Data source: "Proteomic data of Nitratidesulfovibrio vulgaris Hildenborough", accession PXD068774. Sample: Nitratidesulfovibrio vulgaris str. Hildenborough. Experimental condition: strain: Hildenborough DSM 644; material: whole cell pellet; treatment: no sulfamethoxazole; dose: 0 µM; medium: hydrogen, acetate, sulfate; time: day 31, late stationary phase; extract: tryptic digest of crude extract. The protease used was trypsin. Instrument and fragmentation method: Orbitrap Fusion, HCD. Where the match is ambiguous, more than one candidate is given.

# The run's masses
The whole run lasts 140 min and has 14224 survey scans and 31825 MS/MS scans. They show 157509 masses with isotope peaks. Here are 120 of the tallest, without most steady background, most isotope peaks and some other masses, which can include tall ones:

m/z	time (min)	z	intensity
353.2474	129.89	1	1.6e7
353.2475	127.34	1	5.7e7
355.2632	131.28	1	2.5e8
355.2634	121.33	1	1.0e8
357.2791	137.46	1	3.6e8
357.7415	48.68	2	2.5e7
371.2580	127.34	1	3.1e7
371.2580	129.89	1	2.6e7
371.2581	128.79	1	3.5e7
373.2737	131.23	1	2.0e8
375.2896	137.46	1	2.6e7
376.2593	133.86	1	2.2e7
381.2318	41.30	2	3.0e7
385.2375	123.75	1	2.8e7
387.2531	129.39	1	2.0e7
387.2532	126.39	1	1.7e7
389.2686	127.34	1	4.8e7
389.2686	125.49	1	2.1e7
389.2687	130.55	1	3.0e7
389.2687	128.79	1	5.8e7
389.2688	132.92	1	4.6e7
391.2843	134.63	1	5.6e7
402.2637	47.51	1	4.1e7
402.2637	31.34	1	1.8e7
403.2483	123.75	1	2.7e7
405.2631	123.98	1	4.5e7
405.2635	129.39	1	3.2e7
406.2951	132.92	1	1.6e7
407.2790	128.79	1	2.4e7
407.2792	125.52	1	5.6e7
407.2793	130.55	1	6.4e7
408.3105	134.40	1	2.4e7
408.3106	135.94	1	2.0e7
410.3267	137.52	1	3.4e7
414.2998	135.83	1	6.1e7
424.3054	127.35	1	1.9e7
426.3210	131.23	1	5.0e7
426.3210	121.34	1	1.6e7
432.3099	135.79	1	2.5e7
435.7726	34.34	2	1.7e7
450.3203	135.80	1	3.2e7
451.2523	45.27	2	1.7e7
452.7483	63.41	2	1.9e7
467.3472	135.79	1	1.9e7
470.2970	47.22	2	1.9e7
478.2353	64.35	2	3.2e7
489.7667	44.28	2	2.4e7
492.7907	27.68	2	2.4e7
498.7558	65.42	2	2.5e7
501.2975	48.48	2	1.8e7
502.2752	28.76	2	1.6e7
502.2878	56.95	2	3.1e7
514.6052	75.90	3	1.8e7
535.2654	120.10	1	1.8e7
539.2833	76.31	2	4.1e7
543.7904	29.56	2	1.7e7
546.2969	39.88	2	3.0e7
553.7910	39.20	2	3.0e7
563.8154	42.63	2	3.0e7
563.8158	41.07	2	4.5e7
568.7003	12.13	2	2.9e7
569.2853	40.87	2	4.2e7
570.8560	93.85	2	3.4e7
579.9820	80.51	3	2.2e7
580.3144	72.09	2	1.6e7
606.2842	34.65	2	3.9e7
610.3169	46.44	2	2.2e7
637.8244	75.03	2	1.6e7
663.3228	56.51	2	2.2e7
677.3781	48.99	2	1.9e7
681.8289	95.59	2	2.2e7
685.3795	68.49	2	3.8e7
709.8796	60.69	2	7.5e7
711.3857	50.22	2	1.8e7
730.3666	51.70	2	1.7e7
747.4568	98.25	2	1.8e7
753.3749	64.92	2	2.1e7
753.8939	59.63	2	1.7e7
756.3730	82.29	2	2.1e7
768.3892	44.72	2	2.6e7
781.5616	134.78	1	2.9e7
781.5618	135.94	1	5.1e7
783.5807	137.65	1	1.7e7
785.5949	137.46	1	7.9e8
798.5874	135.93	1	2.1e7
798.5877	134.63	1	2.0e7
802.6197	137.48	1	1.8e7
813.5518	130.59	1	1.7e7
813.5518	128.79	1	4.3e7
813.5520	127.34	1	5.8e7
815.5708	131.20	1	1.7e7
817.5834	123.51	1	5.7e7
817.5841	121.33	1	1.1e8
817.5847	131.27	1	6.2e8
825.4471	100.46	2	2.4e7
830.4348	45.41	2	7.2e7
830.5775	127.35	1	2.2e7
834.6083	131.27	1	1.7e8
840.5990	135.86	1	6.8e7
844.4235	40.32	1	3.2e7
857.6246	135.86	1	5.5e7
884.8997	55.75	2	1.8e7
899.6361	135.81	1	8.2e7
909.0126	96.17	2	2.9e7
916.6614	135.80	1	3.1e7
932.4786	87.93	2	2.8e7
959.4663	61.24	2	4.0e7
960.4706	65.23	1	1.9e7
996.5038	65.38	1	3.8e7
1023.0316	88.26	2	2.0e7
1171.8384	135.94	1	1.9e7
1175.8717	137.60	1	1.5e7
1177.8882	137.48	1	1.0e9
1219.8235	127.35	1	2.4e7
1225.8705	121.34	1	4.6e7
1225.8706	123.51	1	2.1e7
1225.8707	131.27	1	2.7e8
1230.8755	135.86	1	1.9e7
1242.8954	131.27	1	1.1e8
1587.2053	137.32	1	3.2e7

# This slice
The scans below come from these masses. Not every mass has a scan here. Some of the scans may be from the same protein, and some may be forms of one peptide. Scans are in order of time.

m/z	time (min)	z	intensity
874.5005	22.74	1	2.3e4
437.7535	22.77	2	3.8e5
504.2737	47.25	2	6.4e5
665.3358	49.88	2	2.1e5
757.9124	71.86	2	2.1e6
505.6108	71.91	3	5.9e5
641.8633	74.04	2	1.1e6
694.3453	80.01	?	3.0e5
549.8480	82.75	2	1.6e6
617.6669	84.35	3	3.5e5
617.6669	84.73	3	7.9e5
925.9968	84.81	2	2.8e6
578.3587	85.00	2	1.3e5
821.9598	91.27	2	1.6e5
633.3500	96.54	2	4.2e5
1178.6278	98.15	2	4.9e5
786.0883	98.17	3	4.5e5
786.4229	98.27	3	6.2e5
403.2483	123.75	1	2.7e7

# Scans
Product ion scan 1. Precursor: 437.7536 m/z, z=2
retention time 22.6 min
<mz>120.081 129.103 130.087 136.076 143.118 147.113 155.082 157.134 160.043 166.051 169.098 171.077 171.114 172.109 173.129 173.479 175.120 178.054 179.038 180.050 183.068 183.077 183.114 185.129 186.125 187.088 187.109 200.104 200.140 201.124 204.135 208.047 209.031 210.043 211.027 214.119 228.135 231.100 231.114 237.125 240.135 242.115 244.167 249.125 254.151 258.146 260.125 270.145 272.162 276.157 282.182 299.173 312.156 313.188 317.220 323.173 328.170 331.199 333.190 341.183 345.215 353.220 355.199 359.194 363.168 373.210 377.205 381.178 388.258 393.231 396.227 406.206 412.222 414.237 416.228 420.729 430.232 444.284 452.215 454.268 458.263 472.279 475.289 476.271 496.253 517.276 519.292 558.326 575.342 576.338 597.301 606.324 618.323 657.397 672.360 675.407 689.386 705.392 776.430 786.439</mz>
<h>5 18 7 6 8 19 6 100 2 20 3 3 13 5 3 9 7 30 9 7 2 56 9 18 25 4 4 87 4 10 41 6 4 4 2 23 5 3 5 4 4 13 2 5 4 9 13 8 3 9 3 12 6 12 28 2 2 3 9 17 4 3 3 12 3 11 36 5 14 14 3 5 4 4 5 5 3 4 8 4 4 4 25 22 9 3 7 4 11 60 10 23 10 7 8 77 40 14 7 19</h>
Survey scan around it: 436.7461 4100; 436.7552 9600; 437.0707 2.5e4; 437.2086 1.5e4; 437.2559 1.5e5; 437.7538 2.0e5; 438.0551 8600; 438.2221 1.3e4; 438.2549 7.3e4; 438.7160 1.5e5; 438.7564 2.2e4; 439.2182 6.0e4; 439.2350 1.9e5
Assignment: AQVTSALGK (secure)
Annotation: y1 147.113 | y2 204.135 | y3 317.220 | y4 388.258 | y5 475.289 | y6 576.338 | y7 675.407 | b2 200.104 | b3 299.173 | y1-18 129.103 | y1-17 130.087 | y2-18 186.125 | y2-17 187.109 | y5-17 458.263 | y6-18 558.326 | y7-18 657.397 | y8-17 786.439 | y8-18^2 393.231 | b2-17 183.077 | a2 172.109 | int TSA-18 242.115 | int SAL-18 254.151 | int TSA 260.125 | int SAL 272.162 | int VTSA 359.194 | int TSAL 373.210
Likely interfering peptide: AINVVTEK (2+), giving b2 185.129 | y2 276.157 | y3 377.205 | y4 476.271 | y5 575.342 | y6 689.386

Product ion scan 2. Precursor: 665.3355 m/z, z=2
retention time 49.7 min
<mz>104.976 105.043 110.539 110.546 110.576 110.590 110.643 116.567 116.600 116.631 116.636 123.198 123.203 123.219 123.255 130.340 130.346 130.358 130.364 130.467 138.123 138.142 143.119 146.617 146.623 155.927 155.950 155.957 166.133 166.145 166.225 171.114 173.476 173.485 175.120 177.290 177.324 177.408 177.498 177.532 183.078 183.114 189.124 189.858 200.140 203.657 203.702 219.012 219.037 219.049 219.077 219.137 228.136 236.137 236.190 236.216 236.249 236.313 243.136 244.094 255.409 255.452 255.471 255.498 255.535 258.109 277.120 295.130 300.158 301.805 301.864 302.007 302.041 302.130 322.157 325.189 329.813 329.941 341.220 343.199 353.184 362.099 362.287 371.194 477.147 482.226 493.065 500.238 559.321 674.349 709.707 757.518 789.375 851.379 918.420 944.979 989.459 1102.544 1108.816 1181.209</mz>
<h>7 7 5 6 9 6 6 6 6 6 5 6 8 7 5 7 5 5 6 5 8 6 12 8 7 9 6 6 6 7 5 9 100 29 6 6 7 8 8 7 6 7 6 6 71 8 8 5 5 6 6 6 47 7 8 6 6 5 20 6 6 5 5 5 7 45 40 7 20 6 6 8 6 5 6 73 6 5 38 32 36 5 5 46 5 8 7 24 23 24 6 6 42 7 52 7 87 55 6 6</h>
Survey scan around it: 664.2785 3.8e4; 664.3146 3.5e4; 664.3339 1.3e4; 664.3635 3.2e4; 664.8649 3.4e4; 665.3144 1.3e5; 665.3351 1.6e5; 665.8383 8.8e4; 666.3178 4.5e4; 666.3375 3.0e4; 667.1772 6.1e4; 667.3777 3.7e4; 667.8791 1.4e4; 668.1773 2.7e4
Assignment: NLLAEN[Deamidated]DLAAER (secure)
Annotation: y1 175.120 | y5 559.321 | y6 674.349 | y7 789.375 | y8 918.420 | y9 989.459 | y10 1102.544 | b2 228.136 | b3 341.220 | a2 200.140 | int DLA 300.158 | int DLAA 371.194

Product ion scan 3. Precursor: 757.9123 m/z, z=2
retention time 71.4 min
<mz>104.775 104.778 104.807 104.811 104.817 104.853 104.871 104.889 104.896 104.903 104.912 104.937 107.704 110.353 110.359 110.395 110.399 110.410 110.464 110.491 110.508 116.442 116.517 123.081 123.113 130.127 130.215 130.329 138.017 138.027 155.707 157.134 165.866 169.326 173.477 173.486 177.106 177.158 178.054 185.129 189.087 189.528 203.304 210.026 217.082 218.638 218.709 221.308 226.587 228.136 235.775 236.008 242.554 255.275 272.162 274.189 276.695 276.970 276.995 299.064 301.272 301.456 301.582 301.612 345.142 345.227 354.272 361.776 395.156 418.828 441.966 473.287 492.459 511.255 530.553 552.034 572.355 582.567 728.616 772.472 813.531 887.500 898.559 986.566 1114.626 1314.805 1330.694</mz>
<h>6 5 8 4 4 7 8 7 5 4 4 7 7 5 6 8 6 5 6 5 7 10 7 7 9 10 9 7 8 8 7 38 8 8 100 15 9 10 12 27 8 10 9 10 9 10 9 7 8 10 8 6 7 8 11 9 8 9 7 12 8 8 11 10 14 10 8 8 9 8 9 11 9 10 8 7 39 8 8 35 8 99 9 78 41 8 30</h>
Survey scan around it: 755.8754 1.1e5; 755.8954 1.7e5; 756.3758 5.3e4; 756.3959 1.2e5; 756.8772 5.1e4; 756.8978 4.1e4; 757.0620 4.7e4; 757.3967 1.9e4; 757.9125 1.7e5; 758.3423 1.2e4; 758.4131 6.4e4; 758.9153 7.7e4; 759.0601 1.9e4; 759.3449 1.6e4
Assignment: AISEQVDSIVQAVR (secure)
Annotation: y2 274.189 | y3 345.227 | y4 473.287 | y5 572.355 | y7 772.472 | y8 887.500 | y9 986.566 | y10 1114.626 | y12 1330.694 | b2 185.129 | b3 272.162 | b5-18 511.255 | a2 157.134 | int SEQ 345.142

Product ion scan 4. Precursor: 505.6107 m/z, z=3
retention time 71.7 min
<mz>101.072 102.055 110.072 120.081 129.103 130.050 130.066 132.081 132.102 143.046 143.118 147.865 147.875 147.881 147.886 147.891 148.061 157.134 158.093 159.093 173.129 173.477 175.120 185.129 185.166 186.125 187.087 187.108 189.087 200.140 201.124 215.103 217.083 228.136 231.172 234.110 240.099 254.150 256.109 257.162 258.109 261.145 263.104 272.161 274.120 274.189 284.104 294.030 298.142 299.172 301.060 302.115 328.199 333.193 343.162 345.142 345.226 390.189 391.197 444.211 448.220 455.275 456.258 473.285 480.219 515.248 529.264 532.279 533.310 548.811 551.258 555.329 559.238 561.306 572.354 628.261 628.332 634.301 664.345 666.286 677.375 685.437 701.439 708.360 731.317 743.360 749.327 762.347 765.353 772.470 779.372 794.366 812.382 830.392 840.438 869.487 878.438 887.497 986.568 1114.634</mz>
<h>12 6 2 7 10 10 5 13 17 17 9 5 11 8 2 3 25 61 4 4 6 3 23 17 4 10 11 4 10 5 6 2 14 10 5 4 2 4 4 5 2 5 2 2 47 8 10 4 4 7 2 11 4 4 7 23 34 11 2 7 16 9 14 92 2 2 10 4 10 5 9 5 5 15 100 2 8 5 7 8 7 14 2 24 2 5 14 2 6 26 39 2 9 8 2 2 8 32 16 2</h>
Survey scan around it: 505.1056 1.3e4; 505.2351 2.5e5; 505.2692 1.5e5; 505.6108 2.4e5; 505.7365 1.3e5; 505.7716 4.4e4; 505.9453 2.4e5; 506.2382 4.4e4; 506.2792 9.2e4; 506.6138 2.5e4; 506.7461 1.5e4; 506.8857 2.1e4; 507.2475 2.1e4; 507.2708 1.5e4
The same neutral mass as scan 3, at another charge and at about the same time. The peaks in common include scan 3's y2, y3, y4, y5, y7, y8, y9 and y10.
Assignment: AISEQVDSIVQAVR (secure)
Annotation: y1 175.120 | y2 274.189 | y3 345.226 | y4 473.285 | y5 572.354 | y6 685.437 | y7 772.470 | y8 887.497 | y9 986.568 | y10 1114.634 | b2 185.129 | b3 272.161 | b5 529.264 | b6 628.332 | b7 743.360 | b8 830.392 | y1-17 158.093 | y2-17 257.162 | y3-17 328.199 | y4-18 455.275 | y4-17 456.258 | y5-17 555.329 | y8-18 869.487 | y10-18^2 548.811 | b3-18 254.150 | b8-18 812.382 | a2 157.134 | int IS-28 173.129 | int VD-28 187.108 | int SE-28 189.087 | int QV-28 200.140 | int IS 201.124 | int VD 215.103 | int SE 217.083 | int QV 228.136 | int EQ-18 240.099 | int EQ 258.109 | int VQA 299.172 | int QVD 343.162 | int SEQ 345.142 | int SEQV 444.211 | immonium Q 101.072 | immonium E 102.055

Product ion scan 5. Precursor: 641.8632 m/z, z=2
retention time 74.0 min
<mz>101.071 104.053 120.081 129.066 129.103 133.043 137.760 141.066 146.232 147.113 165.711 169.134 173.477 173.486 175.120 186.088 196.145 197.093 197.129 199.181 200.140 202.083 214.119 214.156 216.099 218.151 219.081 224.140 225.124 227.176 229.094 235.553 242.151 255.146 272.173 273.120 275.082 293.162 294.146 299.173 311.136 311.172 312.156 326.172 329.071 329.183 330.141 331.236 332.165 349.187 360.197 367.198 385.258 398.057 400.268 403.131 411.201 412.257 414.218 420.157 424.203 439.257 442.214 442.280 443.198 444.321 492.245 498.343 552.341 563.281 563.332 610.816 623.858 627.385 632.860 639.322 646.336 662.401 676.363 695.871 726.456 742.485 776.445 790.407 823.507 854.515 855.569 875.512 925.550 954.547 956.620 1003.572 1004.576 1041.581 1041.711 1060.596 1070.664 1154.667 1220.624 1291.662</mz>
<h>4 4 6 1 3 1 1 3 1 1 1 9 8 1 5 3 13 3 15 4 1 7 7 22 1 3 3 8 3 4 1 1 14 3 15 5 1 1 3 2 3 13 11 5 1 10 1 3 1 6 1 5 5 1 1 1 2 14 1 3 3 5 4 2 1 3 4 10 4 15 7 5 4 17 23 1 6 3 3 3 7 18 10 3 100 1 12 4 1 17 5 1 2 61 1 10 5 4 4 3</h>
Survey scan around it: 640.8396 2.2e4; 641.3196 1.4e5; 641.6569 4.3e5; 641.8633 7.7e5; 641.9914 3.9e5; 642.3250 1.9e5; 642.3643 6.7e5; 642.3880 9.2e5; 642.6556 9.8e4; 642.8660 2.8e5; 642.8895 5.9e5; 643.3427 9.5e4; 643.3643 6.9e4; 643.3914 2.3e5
Assignment: QLSMPVEIIPR (secure)
Annotation: y1 175.120 | y2 272.173 | y3 385.258 | y4 498.343 | y5 627.385 | y6 726.456 | y7 823.507 | y7^2 412.257 | y8 954.547 | y9 1041.581 | y10 1154.667 | b2 242.151 | b3 329.183 | y2-17 255.146 | b2-18 224.140 | b2-17 225.124 | b3-18 311.172 | b3-17 312.156 | b4-18 442.214 | b4-17 443.198 | b6-17 639.322 | a1 101.071 | a2 214.156 | p-18^2 632.860 | int PV-28 169.134 | int PV 197.129 | int II-28 199.181 | int SM 219.081 | int II 227.176 | int PVE 326.172 | int LSM 332.165 | int PVEI 439.257 | int PVEII 552.341 | immonium M 104.053
Likely interfering peptide: SNAM[Oxidation]LVAC[Carbamidomethyl]GGAVNVYKPR (3+), giving b2 202.083 | b3 273.120 | y3 400.268 | b4 420.157 | y4 563.332 | y5 662.401 | y6 776.445 | y7 875.512 | y9 1003.572 | y10 1060.596 | y11 1220.624 | y12 1291.662

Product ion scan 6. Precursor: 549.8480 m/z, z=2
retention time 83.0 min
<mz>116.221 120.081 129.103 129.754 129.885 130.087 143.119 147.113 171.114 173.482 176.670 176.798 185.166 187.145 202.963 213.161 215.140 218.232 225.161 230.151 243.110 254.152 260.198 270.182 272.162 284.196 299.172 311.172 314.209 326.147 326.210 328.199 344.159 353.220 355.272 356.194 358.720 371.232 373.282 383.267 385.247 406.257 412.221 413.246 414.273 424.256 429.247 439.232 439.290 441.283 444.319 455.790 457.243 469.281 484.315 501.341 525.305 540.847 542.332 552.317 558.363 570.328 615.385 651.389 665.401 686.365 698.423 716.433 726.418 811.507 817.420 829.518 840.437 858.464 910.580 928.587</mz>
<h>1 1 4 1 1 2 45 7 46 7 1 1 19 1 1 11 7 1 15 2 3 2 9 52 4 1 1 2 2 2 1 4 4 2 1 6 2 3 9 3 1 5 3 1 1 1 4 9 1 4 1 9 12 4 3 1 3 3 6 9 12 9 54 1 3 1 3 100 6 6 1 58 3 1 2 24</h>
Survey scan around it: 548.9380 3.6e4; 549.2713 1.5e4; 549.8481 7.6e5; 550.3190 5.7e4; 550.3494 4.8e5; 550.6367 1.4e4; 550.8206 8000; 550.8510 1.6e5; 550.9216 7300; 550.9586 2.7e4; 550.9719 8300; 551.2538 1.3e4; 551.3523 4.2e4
Assignment: GIVLTGGGALLK (secure)
Annotation: y1 147.113 | y2 260.198 | y3 373.282 | y4 444.319 | y5 501.341 | y6 558.363 | y7 615.385 | y8 716.433 | y8^2 358.720 | y9 829.518 | y10 928.587 | b2 171.114 | b3 270.182 | b4 383.267 | b5 484.315 | b9 726.418 | y1-18 129.103 | y1-17 130.087 | y3-18 355.272 | y8-18 698.423 | y9-18 811.507 | y9-18^2 406.257 | y10-18 910.580 | y10-18^2 455.790 | a2 143.119 | p-18^2 540.847 | int IV-28 185.166 | int LT-28 187.145 | int IV 213.161 | int LT 215.140 | int GGGA 243.110 | int LTG-18 254.152 | int LTG 272.162 | int GGAL 299.172 | int VLT 314.209 | int VLTG 371.232

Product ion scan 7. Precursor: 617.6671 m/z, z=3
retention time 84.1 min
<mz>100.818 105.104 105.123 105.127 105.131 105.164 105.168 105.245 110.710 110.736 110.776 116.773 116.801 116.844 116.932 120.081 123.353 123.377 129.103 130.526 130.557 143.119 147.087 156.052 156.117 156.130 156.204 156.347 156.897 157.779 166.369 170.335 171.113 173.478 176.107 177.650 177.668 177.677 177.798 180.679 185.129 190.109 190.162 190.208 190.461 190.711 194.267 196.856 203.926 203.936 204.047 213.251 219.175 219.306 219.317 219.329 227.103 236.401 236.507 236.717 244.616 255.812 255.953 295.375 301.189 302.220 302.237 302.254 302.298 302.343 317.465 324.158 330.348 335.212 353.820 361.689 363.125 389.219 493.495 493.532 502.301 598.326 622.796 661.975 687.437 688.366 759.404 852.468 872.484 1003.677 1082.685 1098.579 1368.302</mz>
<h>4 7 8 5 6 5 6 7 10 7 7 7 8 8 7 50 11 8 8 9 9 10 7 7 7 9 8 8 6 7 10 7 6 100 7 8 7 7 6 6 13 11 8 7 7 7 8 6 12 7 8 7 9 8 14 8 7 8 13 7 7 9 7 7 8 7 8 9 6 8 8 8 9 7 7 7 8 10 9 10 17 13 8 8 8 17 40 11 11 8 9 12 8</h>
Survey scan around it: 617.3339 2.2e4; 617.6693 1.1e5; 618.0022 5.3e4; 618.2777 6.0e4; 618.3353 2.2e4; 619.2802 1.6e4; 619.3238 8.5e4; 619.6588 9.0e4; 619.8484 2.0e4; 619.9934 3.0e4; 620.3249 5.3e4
Assignment: IALEQTPPELAADIVDR (probable)
Annotation: y3 389.219 | y4 502.301 | y6 688.366 | y7 759.404 | y8 872.484 | y10 1098.579 | y11^2 598.326 | b2 185.129

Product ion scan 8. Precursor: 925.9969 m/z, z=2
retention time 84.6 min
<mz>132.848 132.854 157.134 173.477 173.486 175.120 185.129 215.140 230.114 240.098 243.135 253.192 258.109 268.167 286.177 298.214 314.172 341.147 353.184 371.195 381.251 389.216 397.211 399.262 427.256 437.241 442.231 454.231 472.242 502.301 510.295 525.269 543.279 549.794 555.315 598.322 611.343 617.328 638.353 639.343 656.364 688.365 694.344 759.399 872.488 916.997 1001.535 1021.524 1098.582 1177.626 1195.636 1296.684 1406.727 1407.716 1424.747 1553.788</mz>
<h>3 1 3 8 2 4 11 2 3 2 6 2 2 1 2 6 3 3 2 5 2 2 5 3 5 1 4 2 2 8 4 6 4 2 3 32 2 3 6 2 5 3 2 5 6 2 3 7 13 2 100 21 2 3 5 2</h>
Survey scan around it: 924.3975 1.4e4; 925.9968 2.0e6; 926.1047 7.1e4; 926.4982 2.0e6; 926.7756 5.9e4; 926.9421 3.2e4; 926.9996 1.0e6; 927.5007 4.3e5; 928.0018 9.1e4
The same neutral mass as scan 7, in a different charge state. The peaks in common include that scan's b2, y3, y4, y6, y7, y8, y10 and y11^2.
Assignment: IALEQTPPELAADIVDR (secure)
Annotation: y1 175.120 | y3 389.216 | y4 502.301 | y5 617.328 | y6 688.365 | y7 759.399 | y8 872.488 | y9 1001.535 | y10 1098.582 | y10^2 549.794 | y11 1195.636 | y11^2 598.322 | y12 1296.684 | y13 1424.747 | y14 1553.788 | b2 185.129 | b3 298.214 | b4 427.256 | b5 555.315 | b6 656.364 | y11-18 1177.626 | y13-18 1406.727 | y13-17 1407.716 | b6-18 638.353 | b6-17 639.343 | a2 157.134 | a4 399.262 | p-18^2 916.997 | int LE-28 215.140 | int QT 230.114 | int EQ-18 240.098 | int LE 243.135 | int EQ 258.109 | int ALE 314.172 | int LEQ-18 353.184 | int LEQ 371.195 | int PPEL 437.241 | int ALEQ 442.231 | int LEQT 472.242

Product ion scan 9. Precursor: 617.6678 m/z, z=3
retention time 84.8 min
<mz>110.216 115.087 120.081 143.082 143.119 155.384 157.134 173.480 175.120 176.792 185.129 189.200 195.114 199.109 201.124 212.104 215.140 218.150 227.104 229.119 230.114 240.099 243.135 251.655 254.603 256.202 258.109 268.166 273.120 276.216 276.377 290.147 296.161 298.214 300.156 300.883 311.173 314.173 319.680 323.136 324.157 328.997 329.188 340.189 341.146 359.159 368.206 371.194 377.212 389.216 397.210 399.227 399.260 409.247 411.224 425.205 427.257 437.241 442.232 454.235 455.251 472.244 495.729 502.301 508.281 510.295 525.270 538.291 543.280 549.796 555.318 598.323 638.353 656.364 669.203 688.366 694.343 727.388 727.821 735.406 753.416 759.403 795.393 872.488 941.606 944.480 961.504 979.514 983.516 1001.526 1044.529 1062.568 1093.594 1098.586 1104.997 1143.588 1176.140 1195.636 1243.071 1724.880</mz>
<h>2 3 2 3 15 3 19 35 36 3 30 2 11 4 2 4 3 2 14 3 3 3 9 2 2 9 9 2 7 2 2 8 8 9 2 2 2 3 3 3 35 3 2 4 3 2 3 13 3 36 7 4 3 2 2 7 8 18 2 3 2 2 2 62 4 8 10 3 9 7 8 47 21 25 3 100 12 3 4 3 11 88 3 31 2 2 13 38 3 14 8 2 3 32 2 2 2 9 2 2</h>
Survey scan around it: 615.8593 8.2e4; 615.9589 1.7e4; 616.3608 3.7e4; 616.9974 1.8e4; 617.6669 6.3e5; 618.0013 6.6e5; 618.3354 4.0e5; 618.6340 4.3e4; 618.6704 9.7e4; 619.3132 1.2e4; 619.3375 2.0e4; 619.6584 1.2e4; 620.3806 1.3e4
Same precursor as scan 7. Recurring here: that scan's b2, y3, y4, y6, y7, y8, y10 and y11^2.
Assignment: IALEQTPPELAADIVDR (secure)
Annotation: y1 175.120 | y2 290.147 | y3 389.216 | y3^2 195.114 | y4 502.301 | y4^2 251.655 | y6 688.366 | y7 759.403 | y8 872.488 | y9 1001.526 | y10 1098.586 | y10^2 549.796 | y11 1195.636 | y11^2 598.323 | b2 185.129 | b3 298.214 | b4 427.257 | b5 555.318 | b6 656.364 | b7 753.416 | b9 979.514 | y2-17 273.120 | y9-18 983.516 | b4-18 409.247 | b5-17 538.291 | b6-18 638.353 | b7-18 735.406 | b9-18 961.504 | a2 157.134 | a4 399.260 | int AA-28 115.087 | int AA 143.082 | int TP 199.109 | int DI-28 201.124 | int QT-18 212.104 | int LE-28 215.140 | int PE 227.104 | int DI 229.119 | int QT 230.114 | int EQ-18 240.099 | int LE 243.135 | int EQ 258.109 | int TPP 296.161 | int ADI 300.156 | int ALE 314.173 | int PPE 324.157 | int PEL 340.189 | int EQT-18 341.146 | int EQT 359.159 | int LEQ 371.194 | int ADIV 399.227 | int PELA 411.224 | int TPPE 425.205 | int PPEL 437.241 | int ALEQ 442.232 | int LEQT 472.244 | int PPELA 508.281

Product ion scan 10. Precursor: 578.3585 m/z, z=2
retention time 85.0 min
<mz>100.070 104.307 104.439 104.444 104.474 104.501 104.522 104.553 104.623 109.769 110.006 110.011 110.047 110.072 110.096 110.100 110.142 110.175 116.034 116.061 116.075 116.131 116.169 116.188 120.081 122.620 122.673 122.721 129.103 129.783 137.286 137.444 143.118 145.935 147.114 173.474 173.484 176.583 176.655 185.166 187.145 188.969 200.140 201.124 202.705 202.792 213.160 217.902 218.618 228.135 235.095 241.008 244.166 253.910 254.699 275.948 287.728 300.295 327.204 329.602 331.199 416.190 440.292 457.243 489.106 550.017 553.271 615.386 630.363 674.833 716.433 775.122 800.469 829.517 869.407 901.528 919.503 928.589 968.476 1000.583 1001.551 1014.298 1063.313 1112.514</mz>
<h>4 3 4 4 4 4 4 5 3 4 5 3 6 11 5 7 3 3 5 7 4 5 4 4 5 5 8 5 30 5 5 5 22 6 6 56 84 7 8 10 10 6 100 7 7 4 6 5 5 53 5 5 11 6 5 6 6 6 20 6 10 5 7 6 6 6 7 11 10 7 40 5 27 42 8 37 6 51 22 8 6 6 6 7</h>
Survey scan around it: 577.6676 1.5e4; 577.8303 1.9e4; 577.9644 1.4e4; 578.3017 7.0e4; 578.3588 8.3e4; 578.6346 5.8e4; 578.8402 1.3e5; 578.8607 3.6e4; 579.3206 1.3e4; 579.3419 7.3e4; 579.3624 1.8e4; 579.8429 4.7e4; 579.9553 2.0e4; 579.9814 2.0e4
Assignment: [Carbamidomethyl]-GIVLTGGGALLK (outside chance)
Annotation: y1 147.114 | y7 615.386 | y8 716.433 | y9 829.517 | y10 928.589 | b2 228.135 | b3 327.204 | b4 440.292 | y1-18 129.103 | a2 200.140

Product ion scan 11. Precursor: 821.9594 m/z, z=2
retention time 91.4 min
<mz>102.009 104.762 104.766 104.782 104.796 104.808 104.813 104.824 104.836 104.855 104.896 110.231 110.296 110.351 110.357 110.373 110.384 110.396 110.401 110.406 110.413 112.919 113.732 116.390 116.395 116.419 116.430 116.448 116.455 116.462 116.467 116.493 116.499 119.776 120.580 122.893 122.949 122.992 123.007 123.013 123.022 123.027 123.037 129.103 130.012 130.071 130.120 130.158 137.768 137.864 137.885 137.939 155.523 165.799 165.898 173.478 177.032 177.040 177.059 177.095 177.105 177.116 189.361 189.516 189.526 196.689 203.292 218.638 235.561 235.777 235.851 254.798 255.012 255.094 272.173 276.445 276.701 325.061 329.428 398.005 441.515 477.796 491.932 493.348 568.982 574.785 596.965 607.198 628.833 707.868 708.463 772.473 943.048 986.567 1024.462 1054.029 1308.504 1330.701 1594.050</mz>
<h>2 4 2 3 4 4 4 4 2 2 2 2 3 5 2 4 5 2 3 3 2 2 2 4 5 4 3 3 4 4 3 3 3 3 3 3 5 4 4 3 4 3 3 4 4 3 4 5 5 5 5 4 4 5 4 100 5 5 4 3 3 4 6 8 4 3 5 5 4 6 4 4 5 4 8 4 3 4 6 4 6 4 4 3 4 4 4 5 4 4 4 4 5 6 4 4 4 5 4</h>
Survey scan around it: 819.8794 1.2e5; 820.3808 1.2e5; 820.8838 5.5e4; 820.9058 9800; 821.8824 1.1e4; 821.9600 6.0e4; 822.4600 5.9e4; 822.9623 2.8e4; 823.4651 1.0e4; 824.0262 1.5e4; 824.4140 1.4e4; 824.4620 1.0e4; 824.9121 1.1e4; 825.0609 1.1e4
Compared with scan 3, the neutral mass is about 128.09 Da heavier. Recurring here: scan 3's y7, y9 and y12.
Assignment: KAISEQVDSIVQAVR (uncertain)
Annotation: y7 772.473 | y9 986.567 | y12 1330.701

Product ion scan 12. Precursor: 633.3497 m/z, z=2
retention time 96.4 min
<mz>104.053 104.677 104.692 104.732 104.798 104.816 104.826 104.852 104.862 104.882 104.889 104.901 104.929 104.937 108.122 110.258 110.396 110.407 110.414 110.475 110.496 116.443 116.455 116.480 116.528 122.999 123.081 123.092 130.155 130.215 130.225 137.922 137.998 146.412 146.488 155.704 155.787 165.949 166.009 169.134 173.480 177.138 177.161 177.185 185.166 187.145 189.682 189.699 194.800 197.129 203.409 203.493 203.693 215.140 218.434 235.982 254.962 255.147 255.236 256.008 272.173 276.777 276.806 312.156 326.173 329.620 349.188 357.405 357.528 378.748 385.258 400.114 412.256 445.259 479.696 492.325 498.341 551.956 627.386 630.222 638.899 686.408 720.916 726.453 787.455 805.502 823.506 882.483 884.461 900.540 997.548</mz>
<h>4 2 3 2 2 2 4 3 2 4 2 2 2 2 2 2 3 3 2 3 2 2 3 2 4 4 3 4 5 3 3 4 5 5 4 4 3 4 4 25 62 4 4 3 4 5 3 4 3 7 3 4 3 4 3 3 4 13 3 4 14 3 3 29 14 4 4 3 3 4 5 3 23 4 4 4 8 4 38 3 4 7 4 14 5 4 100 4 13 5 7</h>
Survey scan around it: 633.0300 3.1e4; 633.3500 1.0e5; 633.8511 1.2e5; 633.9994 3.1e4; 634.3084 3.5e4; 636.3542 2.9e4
Compared with scan 5, this peptide measures about 17.03 Da lighter. Shared peaks include that scan's y2, y3, y4, y5, y6, y7 and y7^2. Shifted by that mass: scan 5's b3 to 312.156.
Assignment: [Gln->pyro-Glu]-QLSMPVEIIPR (secure)
Annotation: y2 272.173 | y3 385.258 | y4 498.341 | y5 627.386 | y6 726.453 | y7 823.506 | y7^2 412.256 | b3 312.156 | y2-17 255.147 | y7-18 805.502 | a2 197.129 | int PVE 326.173 | immonium M 104.053
Likely interfering peptide: TINRVDGQIITPSEILK (3+), giving b2 215.140 | y6 686.408 | y7 787.455 | b8 884.461 | y8 900.540 | b9 997.548

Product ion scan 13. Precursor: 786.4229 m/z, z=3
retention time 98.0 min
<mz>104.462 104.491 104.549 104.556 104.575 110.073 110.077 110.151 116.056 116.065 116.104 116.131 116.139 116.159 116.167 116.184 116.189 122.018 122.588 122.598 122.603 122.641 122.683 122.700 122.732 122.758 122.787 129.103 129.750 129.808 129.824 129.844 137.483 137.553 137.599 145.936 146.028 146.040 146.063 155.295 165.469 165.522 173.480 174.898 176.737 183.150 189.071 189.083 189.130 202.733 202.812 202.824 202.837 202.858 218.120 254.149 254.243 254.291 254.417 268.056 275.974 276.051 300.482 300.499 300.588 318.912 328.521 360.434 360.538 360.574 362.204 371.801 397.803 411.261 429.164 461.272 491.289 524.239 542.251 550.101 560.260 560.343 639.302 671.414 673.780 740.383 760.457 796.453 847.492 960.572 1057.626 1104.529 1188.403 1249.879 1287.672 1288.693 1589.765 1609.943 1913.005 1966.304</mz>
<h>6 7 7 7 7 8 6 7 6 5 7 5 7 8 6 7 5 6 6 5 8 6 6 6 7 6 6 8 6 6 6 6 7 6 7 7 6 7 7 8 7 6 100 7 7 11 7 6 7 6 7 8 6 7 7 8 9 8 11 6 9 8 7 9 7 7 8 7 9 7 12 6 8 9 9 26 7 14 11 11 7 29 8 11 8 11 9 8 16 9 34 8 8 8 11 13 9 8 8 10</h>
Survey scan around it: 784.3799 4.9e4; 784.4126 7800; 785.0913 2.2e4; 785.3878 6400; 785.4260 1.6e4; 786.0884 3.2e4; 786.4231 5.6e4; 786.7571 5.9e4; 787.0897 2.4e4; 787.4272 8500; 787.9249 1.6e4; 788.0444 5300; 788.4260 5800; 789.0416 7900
Assignment: EETSLPITVVDDPLSTVVVGTGK selected as M+1 (probable)
Annotation: y4 362.204 | y5 461.272 | y6 560.343 | y8 760.457 | y9 847.492 | y10 960.572 | y11 1057.626 | y13 1287.672 | b5 560.260 | y1-18 129.103 | b4-18 429.164 | b5-18 542.251 | b6-18 639.302

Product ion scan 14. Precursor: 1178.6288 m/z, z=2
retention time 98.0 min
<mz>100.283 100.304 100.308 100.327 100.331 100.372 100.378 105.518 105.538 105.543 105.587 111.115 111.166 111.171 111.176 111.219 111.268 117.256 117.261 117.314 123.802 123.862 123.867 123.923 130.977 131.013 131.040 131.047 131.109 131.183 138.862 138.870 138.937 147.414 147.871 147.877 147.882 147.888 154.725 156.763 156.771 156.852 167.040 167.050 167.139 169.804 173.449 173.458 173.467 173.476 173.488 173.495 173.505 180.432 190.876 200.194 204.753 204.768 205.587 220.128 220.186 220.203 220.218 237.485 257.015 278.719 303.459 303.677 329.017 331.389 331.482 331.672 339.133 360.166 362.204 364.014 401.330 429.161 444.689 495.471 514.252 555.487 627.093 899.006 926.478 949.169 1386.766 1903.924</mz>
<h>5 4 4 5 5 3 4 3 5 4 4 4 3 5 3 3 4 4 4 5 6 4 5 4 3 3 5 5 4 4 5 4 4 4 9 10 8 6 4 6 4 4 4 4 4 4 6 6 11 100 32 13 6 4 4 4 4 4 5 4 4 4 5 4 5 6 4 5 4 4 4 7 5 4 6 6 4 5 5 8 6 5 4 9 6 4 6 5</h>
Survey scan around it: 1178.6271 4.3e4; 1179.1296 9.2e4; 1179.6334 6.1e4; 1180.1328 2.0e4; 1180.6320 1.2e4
Assignment: EETSLPITVVDDPLSTVVVGTGK (uncertain)
Annotation: y4 362.204 | y14 1386.766 | y18^2 899.006 | b4-18 429.161

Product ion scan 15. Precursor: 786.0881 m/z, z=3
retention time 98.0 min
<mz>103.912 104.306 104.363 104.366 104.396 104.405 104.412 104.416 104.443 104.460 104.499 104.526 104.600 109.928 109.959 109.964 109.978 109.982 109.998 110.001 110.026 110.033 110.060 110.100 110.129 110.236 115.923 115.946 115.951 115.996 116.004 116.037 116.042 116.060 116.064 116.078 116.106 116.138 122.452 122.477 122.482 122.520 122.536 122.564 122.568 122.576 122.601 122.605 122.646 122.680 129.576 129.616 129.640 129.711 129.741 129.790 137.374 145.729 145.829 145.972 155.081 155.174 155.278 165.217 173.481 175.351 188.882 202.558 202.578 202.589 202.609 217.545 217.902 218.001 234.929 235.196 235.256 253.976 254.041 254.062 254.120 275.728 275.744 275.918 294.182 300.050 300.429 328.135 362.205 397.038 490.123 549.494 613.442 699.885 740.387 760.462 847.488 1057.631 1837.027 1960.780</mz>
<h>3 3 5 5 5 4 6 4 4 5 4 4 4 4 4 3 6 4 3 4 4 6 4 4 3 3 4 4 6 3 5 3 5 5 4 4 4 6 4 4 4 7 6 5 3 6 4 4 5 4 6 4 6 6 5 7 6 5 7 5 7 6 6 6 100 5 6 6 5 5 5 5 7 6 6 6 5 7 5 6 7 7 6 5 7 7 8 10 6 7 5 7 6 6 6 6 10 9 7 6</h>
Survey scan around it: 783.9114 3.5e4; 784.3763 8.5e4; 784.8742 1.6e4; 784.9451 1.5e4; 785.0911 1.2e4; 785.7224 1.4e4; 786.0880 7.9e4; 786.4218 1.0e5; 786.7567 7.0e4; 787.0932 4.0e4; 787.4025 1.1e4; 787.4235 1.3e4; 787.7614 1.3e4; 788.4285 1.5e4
Assignment: EETSLPITVVDDPLSTVVVGTGK (uncertain)
Annotation: y4 362.205 | y8 760.462 | y9 847.488 | y11 1057.631

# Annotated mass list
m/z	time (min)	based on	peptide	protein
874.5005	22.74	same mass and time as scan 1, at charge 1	AQVTSALGK	L-lactate permease (Q728C1)
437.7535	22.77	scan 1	AQVTSALGK	L-lactate permease (Q728C1)
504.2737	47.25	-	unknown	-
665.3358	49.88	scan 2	NLLAEN[Deamidated]DLAAER	L-lactate permease (Q728C1)
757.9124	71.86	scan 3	AISEQVDSIVQAVR	mreB-1
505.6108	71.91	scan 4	AISEQVDSIVQAVR	mreB-1
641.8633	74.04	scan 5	QLSMPVEIIPR	L-lactate permease (Q728C1)
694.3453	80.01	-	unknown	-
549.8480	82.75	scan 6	GIVLTGGGALLK	mreB-1
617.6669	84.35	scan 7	IALEQTPPELAADIVDR	mreB-1
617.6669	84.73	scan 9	IALEQTPPELAADIVDR	mreB-1
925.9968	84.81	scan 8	IALEQTPPELAADIVDR	mreB-1
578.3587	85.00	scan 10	[Carbamidomethyl]-GIVLTGGGALLK (only a guess)	mreB-1, if the peptide is right
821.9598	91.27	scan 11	KAISEQVDSIVQAVR (uncertain)	mreB-1, if the peptide is right
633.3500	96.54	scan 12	[Gln->pyro-Glu]-QLSMPVEIIPR	L-lactate permease (Q728C1)
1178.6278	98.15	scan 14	EETSLPITVVDDPLSTVVVGTGK (uncertain)	mreB-1, if the peptide is right
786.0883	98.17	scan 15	EETSLPITVVDDPLSTVVVGTGK (uncertain)	mreB-1, if the peptide is right
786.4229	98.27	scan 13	EETSLPITVVDDPLSTVVVGTGK selected as M+1	mreB-1
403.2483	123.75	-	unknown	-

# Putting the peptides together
- Scans 1, 2, 5 and 12: 3 peptides of L-lactate permease (DVU_2683, Q728C1). These scans cover residues 263-274, 309-319 and 350-358 of its 516 residues.
- Scans 3, 4, 6, 7, 8, 9 and 13: 4 peptides of Cell shape-determining protein MreB (mreB-1, Q72DZ0). These scans cover residues 260-302 and 310-332 of its 346 residues. Scans 10, 11, 14 and 15 may belong here too.